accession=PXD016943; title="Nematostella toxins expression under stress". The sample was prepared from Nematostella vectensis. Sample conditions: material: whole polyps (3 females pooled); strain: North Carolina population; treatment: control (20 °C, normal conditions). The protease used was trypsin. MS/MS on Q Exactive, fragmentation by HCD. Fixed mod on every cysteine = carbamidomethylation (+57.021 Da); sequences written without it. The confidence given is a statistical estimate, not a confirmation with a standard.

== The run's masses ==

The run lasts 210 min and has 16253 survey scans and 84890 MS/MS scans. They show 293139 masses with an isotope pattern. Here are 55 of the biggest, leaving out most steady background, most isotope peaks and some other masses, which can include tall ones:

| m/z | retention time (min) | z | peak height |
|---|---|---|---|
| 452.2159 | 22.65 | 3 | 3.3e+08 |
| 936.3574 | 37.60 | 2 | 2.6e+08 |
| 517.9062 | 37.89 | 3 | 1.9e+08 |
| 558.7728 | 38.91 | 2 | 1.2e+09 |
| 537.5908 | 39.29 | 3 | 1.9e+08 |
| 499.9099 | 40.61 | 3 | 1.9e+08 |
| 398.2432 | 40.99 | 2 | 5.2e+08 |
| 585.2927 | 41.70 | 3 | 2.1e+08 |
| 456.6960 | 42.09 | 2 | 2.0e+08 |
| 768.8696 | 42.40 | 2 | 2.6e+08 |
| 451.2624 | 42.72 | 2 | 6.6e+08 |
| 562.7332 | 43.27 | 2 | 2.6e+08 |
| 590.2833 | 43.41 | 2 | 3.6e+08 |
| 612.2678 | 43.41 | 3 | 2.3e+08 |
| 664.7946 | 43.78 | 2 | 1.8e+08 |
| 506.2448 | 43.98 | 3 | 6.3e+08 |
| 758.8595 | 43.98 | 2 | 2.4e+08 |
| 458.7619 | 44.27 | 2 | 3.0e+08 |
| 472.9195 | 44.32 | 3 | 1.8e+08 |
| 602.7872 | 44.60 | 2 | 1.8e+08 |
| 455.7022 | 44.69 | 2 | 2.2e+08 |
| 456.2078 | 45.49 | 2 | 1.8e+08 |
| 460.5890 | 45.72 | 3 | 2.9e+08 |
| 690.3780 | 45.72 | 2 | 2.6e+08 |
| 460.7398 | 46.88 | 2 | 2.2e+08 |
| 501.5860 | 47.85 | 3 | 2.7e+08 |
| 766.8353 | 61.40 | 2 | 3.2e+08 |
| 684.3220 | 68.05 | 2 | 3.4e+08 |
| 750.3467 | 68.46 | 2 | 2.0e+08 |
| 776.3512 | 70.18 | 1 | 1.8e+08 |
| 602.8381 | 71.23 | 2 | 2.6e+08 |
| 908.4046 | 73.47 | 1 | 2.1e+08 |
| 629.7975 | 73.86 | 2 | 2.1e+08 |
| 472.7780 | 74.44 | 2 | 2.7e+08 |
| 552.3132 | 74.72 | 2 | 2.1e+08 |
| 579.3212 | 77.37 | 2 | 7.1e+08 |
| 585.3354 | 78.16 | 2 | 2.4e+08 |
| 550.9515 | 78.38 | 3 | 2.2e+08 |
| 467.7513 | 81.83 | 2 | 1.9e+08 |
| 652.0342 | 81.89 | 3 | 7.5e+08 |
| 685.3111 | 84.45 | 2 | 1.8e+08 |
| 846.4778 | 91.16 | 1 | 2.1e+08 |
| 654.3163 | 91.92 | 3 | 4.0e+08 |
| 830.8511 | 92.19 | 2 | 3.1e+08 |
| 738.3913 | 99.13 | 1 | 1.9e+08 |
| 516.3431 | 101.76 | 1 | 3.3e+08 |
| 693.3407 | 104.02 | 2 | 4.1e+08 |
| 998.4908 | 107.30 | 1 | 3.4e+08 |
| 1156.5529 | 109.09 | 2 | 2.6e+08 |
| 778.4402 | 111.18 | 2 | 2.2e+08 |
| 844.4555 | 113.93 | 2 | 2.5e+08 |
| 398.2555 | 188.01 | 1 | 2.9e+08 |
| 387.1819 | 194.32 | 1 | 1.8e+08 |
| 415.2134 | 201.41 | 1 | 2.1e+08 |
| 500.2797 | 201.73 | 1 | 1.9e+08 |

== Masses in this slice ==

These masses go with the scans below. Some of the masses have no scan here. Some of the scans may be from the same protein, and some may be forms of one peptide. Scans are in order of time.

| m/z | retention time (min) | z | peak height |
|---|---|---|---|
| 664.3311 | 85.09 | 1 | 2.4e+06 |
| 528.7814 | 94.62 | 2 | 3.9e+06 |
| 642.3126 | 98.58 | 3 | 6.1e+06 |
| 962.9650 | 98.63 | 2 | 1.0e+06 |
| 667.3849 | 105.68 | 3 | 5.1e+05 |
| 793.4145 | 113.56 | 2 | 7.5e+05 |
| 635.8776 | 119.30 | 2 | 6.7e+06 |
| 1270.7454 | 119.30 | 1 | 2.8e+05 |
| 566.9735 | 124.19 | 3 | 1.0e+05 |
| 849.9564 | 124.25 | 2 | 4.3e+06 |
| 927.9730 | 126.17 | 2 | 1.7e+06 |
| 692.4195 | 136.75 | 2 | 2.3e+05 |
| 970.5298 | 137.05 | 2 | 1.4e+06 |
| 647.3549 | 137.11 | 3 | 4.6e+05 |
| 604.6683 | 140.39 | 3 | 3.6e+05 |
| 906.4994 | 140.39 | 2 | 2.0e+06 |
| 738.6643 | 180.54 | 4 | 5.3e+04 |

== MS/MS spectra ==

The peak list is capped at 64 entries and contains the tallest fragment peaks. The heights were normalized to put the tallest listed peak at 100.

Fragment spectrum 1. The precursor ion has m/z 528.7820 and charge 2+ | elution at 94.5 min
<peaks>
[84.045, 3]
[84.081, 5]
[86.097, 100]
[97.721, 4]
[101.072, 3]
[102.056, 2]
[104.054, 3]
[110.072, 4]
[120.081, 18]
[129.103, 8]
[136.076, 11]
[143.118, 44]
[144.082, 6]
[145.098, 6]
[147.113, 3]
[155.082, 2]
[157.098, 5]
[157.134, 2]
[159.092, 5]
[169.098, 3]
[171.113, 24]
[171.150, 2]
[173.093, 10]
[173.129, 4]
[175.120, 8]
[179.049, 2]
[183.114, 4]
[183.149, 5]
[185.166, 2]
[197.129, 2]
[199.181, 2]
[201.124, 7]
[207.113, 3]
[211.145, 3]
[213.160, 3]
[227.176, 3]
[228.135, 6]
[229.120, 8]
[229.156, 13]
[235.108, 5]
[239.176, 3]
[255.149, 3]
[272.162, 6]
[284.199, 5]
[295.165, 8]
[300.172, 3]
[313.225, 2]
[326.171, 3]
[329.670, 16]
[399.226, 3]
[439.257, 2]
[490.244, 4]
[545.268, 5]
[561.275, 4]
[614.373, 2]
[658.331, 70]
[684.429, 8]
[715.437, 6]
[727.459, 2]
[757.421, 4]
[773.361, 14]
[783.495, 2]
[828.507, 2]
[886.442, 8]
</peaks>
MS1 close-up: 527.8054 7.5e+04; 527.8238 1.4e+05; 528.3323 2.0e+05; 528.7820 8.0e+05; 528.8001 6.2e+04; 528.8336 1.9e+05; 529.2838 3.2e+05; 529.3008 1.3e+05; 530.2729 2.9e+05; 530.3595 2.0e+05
Identified fragments: 84.045 -> immonium E-H2O | 86.097 -> immonium L/I | 102.056 -> immonium E | 143.118 -> a2 | 159.092 -> immonium W | 169.098 -> int(PA) | 171.113 -> b2 | 175.120 -> y1 | 199.181 -> int(LL-CO) | 201.124 -> int(LD-CO) | 227.176 -> int(LL) | 229.120 -> int(LD) | 284.199 -> b3 | 326.171 -> int(LDP) | 329.670 -> y5²⁺ | 399.226 -> b4 | 439.257 -> int(LLDP) | 490.244 -> y3 | 561.275 -> y4 | 658.331 -> y5 | 773.361 -> y6 | 886.442 -> y7
Interpretation: GLLDPAWER
Estimated confidence: 99%
Protein: Alpha actinin (NEMVEDRAFT_v1g206855, A7S4X0)

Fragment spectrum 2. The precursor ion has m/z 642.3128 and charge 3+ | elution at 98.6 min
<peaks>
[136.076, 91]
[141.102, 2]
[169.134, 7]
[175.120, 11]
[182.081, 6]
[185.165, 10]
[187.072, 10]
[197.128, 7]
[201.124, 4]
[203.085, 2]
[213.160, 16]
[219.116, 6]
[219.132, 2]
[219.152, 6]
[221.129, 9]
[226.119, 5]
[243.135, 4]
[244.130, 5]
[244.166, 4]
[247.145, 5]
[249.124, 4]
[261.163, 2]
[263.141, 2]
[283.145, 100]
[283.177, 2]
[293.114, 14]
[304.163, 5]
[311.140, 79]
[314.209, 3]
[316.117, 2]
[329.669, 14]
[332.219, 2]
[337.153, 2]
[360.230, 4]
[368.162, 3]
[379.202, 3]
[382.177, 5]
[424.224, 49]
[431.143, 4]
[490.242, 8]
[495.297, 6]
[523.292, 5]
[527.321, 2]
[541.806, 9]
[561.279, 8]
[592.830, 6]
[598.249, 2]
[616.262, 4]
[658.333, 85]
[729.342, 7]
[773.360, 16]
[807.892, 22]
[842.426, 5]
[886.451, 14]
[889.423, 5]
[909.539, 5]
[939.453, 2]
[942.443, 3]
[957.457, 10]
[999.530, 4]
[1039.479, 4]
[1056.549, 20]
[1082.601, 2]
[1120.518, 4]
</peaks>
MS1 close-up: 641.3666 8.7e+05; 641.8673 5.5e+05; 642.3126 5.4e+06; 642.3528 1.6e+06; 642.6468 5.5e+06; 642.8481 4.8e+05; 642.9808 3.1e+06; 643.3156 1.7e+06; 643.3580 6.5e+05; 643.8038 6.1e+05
Relative to scan 1, this peptide measures about 868.37 Da heavier. The peaks in common include scan 1's y1, y3, y4, y5, y5²⁺, y6 and y7. Moved by the same mass: that scan's b2 to 1039.479 (b9 here).
Identified fragments: 136.076 -> immonium Y | 175.120 -> y1 | 187.072 -> int(GE) | 244.130 -> int(DK) | 283.145 -> a2 | 304.163 -> y2 | 311.140 -> b2 | 316.117 -> int(GEE) | 329.669 -> y5²⁺ | 368.162 -> b3 | 431.143 -> int(GEED) | 490.242 -> y3 | 561.279 -> y4 | 592.830 -> y10²⁺ | 658.333 -> y5 | 773.360 -> y6 | 807.892 -> y14²⁺ | 886.451 -> y7 | 889.423 -> y15²⁺ | 999.530 -> y8 | 1039.479 -> b9 | 1056.549 -> y9
Interpretation: FYGEEDKGLLDPAWER
Estimated confidence: 99%
Protein: Alpha actinin (NEMVEDRAFT_v1g206855, A7S4X0)

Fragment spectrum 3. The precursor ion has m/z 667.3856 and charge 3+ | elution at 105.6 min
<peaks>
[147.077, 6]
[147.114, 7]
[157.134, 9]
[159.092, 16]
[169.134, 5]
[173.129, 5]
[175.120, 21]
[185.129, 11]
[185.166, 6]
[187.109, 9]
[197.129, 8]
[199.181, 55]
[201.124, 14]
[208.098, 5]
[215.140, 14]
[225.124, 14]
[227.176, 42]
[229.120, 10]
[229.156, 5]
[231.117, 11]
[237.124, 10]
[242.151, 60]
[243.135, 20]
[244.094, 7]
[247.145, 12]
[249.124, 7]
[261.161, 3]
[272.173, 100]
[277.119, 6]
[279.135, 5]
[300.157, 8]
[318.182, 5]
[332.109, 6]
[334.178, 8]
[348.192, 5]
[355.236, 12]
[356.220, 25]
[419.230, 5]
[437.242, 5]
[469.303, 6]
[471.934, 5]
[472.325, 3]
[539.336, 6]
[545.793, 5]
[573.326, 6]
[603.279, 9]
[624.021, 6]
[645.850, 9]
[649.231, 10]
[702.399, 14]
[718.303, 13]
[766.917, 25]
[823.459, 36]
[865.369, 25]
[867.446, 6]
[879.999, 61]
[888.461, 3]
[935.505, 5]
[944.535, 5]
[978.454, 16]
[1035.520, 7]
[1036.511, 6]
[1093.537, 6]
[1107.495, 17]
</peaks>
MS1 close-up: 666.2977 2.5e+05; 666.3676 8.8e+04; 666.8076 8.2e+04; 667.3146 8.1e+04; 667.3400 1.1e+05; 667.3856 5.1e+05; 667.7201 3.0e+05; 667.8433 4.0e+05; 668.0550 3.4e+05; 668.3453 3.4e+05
Identified fragments: 175.120 -> y1 | 225.124 -> b2-NH3 | 242.151 -> b2 | 355.236 -> b3 | 356.220 -> int(LLE) | 469.303 -> int(LLEI) | 545.793 -> y9²⁺ | 645.850 -> y11²⁺ | 702.399 -> y12²⁺ | 766.917 -> y13²⁺ | 823.459 -> y14²⁺ | 879.999 -> y15²⁺
Interpretation: LQLLEIISGERLPHPER
Estimated confidence: 90%
Protein: Alpha actinin (NEMVEDRAFT_v1g206855, A7S4X0)

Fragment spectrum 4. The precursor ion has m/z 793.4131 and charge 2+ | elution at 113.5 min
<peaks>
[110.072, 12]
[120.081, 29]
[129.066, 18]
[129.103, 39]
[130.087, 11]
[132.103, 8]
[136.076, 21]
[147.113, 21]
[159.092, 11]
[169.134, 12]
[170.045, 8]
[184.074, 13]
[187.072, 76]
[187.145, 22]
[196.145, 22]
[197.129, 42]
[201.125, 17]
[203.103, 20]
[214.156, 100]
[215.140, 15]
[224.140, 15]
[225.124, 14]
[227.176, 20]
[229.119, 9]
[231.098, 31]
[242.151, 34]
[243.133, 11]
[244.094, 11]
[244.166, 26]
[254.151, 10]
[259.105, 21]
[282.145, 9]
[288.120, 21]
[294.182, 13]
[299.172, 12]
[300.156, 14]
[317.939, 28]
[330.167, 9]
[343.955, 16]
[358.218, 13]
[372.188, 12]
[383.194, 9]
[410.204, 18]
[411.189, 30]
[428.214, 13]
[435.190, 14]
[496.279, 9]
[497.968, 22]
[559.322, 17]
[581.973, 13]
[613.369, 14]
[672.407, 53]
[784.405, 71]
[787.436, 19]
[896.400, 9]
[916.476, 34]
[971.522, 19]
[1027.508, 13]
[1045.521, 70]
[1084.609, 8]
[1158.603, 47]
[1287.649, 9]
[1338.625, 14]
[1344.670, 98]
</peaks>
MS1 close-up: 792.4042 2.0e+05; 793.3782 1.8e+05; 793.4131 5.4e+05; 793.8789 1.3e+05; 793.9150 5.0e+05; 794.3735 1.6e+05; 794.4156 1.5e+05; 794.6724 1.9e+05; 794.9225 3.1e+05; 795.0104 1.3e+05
Identified fragments: 132.103 -> y1 | 187.072 -> int(GE) | 201.125 -> int(DL-CO) | 214.156 -> a2 | 215.140 -> int(EI-CO) | 224.140 -> b2-H2O | 225.124 -> b2-NH3 | 229.119 -> int(DL) | 242.151 -> b2 | 243.133 -> int(EI) | 282.145 -> b3-NH3 | 299.172 -> b3 | 300.156 -> int(IGE) | 410.204 -> b4-H2O | 411.189 -> b4-NH3 | 428.214 -> b4 | 559.322 -> y5 | 672.407 -> y6 | 784.405 -> precursor-H2O²⁺ | 787.436 -> y7 | 896.400 -> b8-H2O | 916.476 -> y8 | 1027.508 -> b9 | 1045.521 -> y9 | 1158.603 -> y10 | 1287.649 -> y11 | 1338.625 -> b12-NH3 | 1344.670 -> y12
Interpretation: QIGEIEEDLRDGVL
Estimated confidence: 99%
Protein: Alpha actinin (NEMVEDRAFT_v1g206855, A7S4X0)

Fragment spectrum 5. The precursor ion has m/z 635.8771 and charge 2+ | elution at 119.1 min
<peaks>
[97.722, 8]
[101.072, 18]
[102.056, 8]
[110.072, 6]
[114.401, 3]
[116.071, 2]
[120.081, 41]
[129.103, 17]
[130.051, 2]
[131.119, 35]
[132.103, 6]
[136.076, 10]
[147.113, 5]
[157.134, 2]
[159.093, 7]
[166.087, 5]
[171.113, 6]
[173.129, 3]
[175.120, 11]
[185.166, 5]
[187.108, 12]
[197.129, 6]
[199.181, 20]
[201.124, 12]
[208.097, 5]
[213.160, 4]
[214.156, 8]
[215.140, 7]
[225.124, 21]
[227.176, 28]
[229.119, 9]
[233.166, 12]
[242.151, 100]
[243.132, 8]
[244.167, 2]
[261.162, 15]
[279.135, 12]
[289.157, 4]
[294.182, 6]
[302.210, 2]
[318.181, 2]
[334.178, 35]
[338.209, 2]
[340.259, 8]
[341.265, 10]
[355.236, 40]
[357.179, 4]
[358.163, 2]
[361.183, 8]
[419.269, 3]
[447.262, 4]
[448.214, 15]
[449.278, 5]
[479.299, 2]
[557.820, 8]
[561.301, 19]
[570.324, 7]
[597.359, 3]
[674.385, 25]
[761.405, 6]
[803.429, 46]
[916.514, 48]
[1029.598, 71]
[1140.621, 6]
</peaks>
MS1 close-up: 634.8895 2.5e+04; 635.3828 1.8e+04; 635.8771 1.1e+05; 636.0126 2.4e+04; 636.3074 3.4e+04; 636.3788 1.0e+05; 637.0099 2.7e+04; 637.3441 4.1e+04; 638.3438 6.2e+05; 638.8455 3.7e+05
Relative to scan 3, the neutral mass is about 729.40 Da lighter. The peaks in common include scan 3's b2, b3 and y1.
Identified fragments: 101.072 -> immonium Q | 102.056 -> immonium E | 173.129 -> int(IS-CO) | 175.120 -> y1 | 199.181 -> int(LL-CO) | 201.124 -> int(IS) | 214.156 -> a2 | 225.124 -> b2-NH3 | 227.176 -> int(LL) | 242.151 -> b2 | 338.209 -> b3-NH3 | 355.236 -> b3 | 361.183 -> y3 | 448.214 -> y4 | 561.301 -> y5 | 570.324 -> y10-H2O²⁺ | 597.359 -> b5 | 674.385 -> y6 | 803.429 -> y7 | 916.514 -> y8 | 1029.598 -> y9 | 1140.621 -> y10-NH3
Interpretation: LQLLEIISGER
Estimated confidence: 99%
Protein: Alpha actinin (NEMVEDRAFT_v1g206855, A7S4X0)

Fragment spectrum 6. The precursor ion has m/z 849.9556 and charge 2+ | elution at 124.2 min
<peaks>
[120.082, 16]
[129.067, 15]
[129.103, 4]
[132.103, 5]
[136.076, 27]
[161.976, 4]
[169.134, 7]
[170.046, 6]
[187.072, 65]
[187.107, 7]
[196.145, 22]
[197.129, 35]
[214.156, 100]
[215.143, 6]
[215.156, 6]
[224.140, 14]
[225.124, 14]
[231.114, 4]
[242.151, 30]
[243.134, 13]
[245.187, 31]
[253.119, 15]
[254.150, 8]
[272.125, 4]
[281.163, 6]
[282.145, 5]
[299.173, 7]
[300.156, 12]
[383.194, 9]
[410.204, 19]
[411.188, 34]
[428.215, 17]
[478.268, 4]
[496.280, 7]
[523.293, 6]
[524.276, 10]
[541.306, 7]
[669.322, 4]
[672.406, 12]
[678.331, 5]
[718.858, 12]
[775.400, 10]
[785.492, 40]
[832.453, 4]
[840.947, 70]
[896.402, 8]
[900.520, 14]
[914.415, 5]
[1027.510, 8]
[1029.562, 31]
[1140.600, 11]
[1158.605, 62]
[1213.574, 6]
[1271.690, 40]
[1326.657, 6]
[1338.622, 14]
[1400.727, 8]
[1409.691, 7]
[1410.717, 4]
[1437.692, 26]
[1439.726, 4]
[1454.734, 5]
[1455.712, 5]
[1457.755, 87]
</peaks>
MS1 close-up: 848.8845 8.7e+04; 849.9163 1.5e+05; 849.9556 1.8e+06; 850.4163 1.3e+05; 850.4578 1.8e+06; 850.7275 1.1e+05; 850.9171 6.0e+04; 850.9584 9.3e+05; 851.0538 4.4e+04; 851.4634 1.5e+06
Compared with scan 4, the neutral mass is about 113.09 Da heavier. Shared peaks include that scan's b2, b3, b4 and y1. Shifted by that mass: scan 4's y5 to 672.406 (y6 here), y6 to 785.492 (y7 here), y7 to 900.520 (y8 here), y8 to 1029.562 (y9 here), y9 to 1158.605 (y10 here).
Identified fragments: 132.103 -> y1 | 187.072 -> int(GE) | 214.156 -> a2 | 224.140 -> b2-H2O | 225.124 -> b2-NH3 | 242.151 -> b2 | 243.134 -> int(EI) | 245.187 -> y2 | 272.125 -> int(DGV) | 281.163 -> b3-H2O | 282.145 -> b3-NH3 | 299.173 -> b3 | 300.156 -> int(IGE) | 410.204 -> b4-H2O | 411.188 -> b4-NH3 | 428.215 -> b4 | 523.293 -> b5-H2O | 524.276 -> b5-NH3 | 541.306 -> b5 | 669.322 -> b12-H2O²⁺ | 672.406 -> y6 | 678.331 -> b12²⁺ | 718.858 -> b13-H2O²⁺ | 775.400 -> b14-H2O²⁺ | 785.492 -> y7 | 840.947 -> precursor-H2O²⁺ | 896.402 -> b8-H2O | 900.520 -> y8 | 914.415 -> b8 | 1029.562 -> y9 | 1140.600 -> y10-H2O | 1158.605 -> y10 | 1271.690 -> y11 | 1338.622 -> b12-NH3 | 1400.727 -> y12 | 1437.692 -> b13-NH3 | 1457.755 -> y13
Interpretation: QIGEIEEDLRDGVLL
Estimated confidence: 99%
Protein: Alpha actinin (NEMVEDRAFT_v1g206855, A7S4X0)

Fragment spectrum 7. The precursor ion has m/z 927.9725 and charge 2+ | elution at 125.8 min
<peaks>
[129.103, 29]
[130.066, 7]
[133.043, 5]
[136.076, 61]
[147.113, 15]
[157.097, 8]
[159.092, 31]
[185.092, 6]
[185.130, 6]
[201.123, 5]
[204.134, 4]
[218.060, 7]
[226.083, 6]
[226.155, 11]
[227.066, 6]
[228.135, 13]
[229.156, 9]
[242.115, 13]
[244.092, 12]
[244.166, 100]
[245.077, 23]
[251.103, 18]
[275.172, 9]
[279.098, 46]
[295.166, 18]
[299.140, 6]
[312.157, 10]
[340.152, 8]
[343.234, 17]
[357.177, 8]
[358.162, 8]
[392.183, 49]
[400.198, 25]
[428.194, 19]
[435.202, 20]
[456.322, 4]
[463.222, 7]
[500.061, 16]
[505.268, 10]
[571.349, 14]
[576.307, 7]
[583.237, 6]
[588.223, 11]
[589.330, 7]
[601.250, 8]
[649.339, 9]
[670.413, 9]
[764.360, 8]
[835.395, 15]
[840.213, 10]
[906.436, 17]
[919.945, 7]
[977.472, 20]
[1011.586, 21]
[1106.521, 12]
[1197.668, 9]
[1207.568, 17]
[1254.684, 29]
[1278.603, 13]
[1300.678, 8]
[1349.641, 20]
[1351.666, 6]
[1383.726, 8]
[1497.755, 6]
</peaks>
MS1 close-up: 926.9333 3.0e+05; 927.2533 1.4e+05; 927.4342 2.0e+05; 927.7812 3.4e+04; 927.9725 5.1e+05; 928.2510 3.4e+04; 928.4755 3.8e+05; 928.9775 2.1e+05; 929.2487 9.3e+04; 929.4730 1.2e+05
Identified fragments: 129.103 -> y1-H2O | 147.113 -> y1 | 159.092 -> immonium W | 226.155 -> y2-H2O | 227.066 -> b2-H2O | 244.166 -> y2 | 245.077 -> b2 | 340.152 -> b3-H2O | 343.234 -> y3 | 357.177 -> int(INE) | 358.162 -> b3 | 456.322 -> y4 | 571.349 -> y5 | 583.237 -> b5-H2O | 601.250 -> b5 | 670.413 -> y6 | 1011.586 -> y9 | 1197.668 -> y10 | 1254.684 -> y11 | 1383.726 -> y12 | 1497.755 -> y13
Interpretation: EDINEGWNQVVDLVPK
Estimated confidence: 99%
Protein: a variant or close relative of Alpha actinin (NEMVEDRAFT_v1g206855, A7S4X0)

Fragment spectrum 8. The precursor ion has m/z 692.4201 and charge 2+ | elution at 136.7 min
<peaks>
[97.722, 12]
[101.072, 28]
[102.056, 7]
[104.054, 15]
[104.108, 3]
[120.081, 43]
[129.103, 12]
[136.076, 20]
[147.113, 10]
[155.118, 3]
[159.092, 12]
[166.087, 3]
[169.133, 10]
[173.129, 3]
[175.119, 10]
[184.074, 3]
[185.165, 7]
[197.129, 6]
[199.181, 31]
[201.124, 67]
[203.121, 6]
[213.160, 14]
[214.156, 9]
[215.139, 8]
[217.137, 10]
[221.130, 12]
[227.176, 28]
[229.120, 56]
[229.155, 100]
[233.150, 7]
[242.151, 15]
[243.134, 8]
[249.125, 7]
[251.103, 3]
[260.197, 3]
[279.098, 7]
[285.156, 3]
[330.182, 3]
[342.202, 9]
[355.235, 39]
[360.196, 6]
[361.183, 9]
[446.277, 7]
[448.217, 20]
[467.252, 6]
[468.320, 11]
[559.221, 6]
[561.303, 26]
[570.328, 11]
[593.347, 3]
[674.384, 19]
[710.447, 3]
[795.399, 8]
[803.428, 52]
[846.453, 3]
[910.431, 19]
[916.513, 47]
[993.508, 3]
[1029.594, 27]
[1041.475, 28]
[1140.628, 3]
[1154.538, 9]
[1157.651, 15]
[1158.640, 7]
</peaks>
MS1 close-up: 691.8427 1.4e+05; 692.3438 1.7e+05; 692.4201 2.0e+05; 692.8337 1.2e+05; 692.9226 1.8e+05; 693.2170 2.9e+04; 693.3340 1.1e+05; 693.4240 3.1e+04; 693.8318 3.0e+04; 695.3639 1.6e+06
Relative to scan 5, the neutral mass is about 113.09 Da heavier. Shared peaks include scan 5's y1, y3, y4, y5, y6, y7, y8 and y9. Shifted by that mass: scan 5's b2 to 355.235 (b3 here), b3 to 468.320 (b4 here), b5 to 710.447 (b6 here).
Identified fragments: 101.072 -> immonium Q | 102.056 -> immonium E | 175.119 -> y1 | 199.181 -> a2 | 227.176 -> b2 | 355.235 -> b3 | 361.183 -> y3 | 448.217 -> y4 | 468.320 -> b4 | 561.303 -> y5 | 570.328 -> y10-H2O²⁺ | 674.384 -> y6 | 710.447 -> b6 | 803.428 -> y7 | 916.513 -> y8 | 1029.594 -> y9 | 1140.628 -> y10-NH3 | 1157.651 -> y10
Interpretation: LLQLLEIISGER
Estimated confidence: 99%
Protein: Alpha actinin (NEMVEDRAFT_v1g206855, A7S4X0)

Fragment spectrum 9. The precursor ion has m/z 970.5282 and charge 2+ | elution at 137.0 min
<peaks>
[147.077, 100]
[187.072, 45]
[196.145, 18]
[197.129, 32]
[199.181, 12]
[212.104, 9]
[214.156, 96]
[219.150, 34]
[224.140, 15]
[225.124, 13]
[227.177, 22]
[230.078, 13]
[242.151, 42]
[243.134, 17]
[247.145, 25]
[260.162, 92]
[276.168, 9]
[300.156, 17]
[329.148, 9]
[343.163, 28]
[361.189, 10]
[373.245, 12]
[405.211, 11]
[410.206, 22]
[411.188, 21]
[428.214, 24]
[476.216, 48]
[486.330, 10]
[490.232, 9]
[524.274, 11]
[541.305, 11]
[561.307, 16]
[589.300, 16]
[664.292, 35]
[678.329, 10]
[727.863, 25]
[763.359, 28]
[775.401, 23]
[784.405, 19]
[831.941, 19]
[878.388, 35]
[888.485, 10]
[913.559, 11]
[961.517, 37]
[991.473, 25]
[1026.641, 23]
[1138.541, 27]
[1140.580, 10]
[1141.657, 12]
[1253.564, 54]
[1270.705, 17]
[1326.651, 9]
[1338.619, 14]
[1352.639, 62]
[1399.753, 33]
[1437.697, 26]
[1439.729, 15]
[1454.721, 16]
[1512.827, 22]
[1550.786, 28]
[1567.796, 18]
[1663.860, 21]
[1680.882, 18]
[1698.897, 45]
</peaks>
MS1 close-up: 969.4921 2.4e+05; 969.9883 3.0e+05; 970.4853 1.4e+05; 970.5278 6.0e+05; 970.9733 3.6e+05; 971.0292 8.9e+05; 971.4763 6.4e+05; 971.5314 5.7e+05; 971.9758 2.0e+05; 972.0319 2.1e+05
Against scan 6, the neutral mass is about 241.15 Da heavier. Shared peaks include that scan's b2, b4, b5 and b12²⁺. Moved by the same mass: that scan's y1 to 373.245 (y3 here), y2 to 486.330 (y4 here), y6 to 913.559 (y8 here), y7 to 1026.641 (y9 here), y8 to 1141.657 (y10 here).
Identified fragments: 147.077 -> y1 | 187.072 -> int(GE) | 199.181 -> int(LL-CO) | 214.156 -> a2 | 224.140 -> b2-H2O | 225.124 -> b2-NH3 | 227.177 -> int(LL) | 242.151 -> b2 | 243.134 -> y2-NH3 | 260.162 -> y2 | 300.156 -> int(IGE) | 373.245 -> y3 | 410.206 -> b4-H2O | 411.188 -> b4-NH3 | 428.214 -> b4 | 486.330 -> y4 | 524.274 -> b5-NH3 | 541.305 -> b5 | 678.329 -> b12²⁺ | 727.863 -> b13²⁺ | 775.401 -> b14-H2O²⁺ | 784.405 -> b14²⁺ | 831.941 -> b15-H2O²⁺ | 888.485 -> b16-H2O²⁺ | 913.559 -> y8 | 961.517 -> precursor-H2O²⁺ | 1026.641 -> y9 | 1141.657 -> y10 | 1270.705 -> y11 | 1338.619 -> b12-NH3 | 1399.753 -> y12 | 1437.697 -> b13-NH3 | 1454.721 -> b13 | 1512.827 -> y13 | 1550.786 -> b14-NH3 | 1567.796 -> b14 | 1663.860 -> b15-NH3 | 1680.882 -> b15 | 1698.897 -> y15
Interpretation: QIGEIEEDLRDGVLLLQ
Estimated confidence: 99%
Protein: Alpha actinin (NEMVEDRAFT_v1g206855, A7S4X0)

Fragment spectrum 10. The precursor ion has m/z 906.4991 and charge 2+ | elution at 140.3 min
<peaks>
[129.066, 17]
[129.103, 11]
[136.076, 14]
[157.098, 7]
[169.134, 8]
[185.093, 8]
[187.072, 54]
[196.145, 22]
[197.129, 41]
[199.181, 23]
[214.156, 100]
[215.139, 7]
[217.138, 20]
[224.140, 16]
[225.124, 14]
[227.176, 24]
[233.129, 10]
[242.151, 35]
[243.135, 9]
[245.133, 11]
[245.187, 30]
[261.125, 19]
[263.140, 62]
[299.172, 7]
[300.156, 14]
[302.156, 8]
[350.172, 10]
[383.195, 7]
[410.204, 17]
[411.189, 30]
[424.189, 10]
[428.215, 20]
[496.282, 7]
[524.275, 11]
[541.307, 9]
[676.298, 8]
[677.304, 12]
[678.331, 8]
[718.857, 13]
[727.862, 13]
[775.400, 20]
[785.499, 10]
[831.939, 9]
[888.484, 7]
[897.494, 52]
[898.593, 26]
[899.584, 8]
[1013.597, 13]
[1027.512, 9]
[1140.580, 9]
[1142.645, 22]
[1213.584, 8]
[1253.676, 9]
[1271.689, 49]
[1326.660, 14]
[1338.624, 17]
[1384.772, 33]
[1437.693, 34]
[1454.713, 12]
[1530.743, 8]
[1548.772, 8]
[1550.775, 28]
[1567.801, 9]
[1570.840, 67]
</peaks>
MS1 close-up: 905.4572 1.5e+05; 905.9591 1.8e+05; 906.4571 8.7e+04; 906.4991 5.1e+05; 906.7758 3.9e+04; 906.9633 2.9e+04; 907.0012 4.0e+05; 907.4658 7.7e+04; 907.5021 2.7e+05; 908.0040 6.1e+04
Compared with scan 6, this peptide measures about 113.09 Da heavier. Recurring here: that scan's b2, b3, b4, b12²⁺ and y2. Shifted by that mass: scan 6's y8 to 1013.597 (y9 here), y9 to 1142.645 (y10 here), y10 to 1271.689 (y11 here), y11 to 1384.772 (y12 here), y13 to 1570.840 (y14 here).
Identified fragments: 129.103 -> int(GV-CO) | 157.098 -> int(GV) | 187.072 -> int(GE) | 214.156 -> a2 | 215.139 -> int(EI-CO) | 224.140 -> b2-H2O | 225.124 -> b2-NH3 | 227.176 -> y2-H2O | 242.151 -> b2 | 243.135 -> int(EI) | 245.187 -> y2 | 299.172 -> b3 | 300.156 -> int(IGE) | 410.204 -> b4-H2O | 411.189 -> b4-NH3 | 428.215 -> b4 | 524.275 -> b5-NH3 | 678.331 -> b12²⁺ | 718.857 -> b13-H2O²⁺ | 727.862 -> b13²⁺ | 775.400 -> b14-H2O²⁺ | 831.939 -> b15-H2O²⁺ | 897.494 -> precursor-H2O²⁺ | 1013.597 -> y9 | 1142.645 -> y10 | 1253.676 -> y11-H2O | 1271.689 -> y11 | 1338.624 -> b12-NH3 | 1384.772 -> y12 | 1437.693 -> b13-NH3 | 1454.713 -> b13 | 1550.775 -> b14-NH3 | 1567.801 -> b14 | 1570.840 -> y14
Interpretation: QIGEIEEDLRDGVLLL
Estimated confidence: 99%
Protein: Alpha actinin (NEMVEDRAFT_v1g206855, A7S4X0)

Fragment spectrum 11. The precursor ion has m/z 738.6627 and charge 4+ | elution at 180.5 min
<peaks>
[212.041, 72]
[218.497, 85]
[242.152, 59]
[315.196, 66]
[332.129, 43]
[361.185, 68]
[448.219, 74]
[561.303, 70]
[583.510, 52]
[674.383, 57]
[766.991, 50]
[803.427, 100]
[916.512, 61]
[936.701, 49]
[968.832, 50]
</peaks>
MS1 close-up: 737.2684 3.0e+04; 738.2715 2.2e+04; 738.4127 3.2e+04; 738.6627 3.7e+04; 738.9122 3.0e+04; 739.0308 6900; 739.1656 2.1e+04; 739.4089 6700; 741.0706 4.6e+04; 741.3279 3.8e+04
Identified fragments: 242.152 -> b2 | 361.185 -> y3 | 448.219 -> y4 | 561.303 -> y5 | 674.383 -> y6 | 803.427 -> y7 | 916.512 -> y8
Interpretation: QIGEIEEDLRDGVLLLQLLEIISGER at M+1
Estimated confidence: 85%
Protein: Alpha actinin (NEMVEDRAFT_v1g206855, A7S4X0)

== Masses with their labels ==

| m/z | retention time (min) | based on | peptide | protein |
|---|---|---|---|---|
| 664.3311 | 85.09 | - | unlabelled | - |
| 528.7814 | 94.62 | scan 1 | GLLDPAWER | Alpha actinin (A7S4X0) |
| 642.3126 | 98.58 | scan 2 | FYGEEDKGLLDPAWER | Alpha actinin (A7S4X0) |
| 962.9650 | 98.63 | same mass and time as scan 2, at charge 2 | FYGEEDKGLLDPAWER | Alpha actinin (A7S4X0) |
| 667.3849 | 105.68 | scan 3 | LQLLEIISGERLPHPER | Alpha actinin (A7S4X0) |
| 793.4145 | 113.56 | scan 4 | QIGEIEEDLRDGVL | Alpha actinin (A7S4X0) |
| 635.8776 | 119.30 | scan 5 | LQLLEIISGER | Alpha actinin (A7S4X0) |
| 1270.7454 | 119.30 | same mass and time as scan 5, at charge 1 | LQLLEIISGER | Alpha actinin (A7S4X0) |
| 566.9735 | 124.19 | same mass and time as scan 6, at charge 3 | QIGEIEEDLRDGVLL | Alpha actinin (A7S4X0) |
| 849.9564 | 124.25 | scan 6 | QIGEIEEDLRDGVLL | Alpha actinin (A7S4X0) |
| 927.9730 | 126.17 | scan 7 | EDINEGWNQVVDLVPK | a variant or close relative of Alpha actinin (A7S4X0) |
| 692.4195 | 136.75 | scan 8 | LLQLLEIISGER | Alpha actinin (A7S4X0) |
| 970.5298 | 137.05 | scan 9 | QIGEIEEDLRDGVLLLQ | Alpha actinin (A7S4X0) |
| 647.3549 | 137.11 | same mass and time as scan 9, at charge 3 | QIGEIEEDLRDGVLLLQ | Alpha actinin (A7S4X0) |
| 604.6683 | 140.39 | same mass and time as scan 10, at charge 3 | QIGEIEEDLRDGVLLL | Alpha actinin (A7S4X0) |
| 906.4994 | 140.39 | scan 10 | QIGEIEEDLRDGVLLL | Alpha actinin (A7S4X0) |
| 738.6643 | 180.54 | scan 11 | QIGEIEEDLRDGVLLLQLLEIISGER at M+1 | Alpha actinin (A7S4X0) |

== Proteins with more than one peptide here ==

- Scans 1, 2, 3, 4, 5, 6, 7, 8, 9, 10 and 11: 11 peptides of Alpha actinin (NEMVEDRAFT_v1g206855, A7S4X0) or of its close relatives.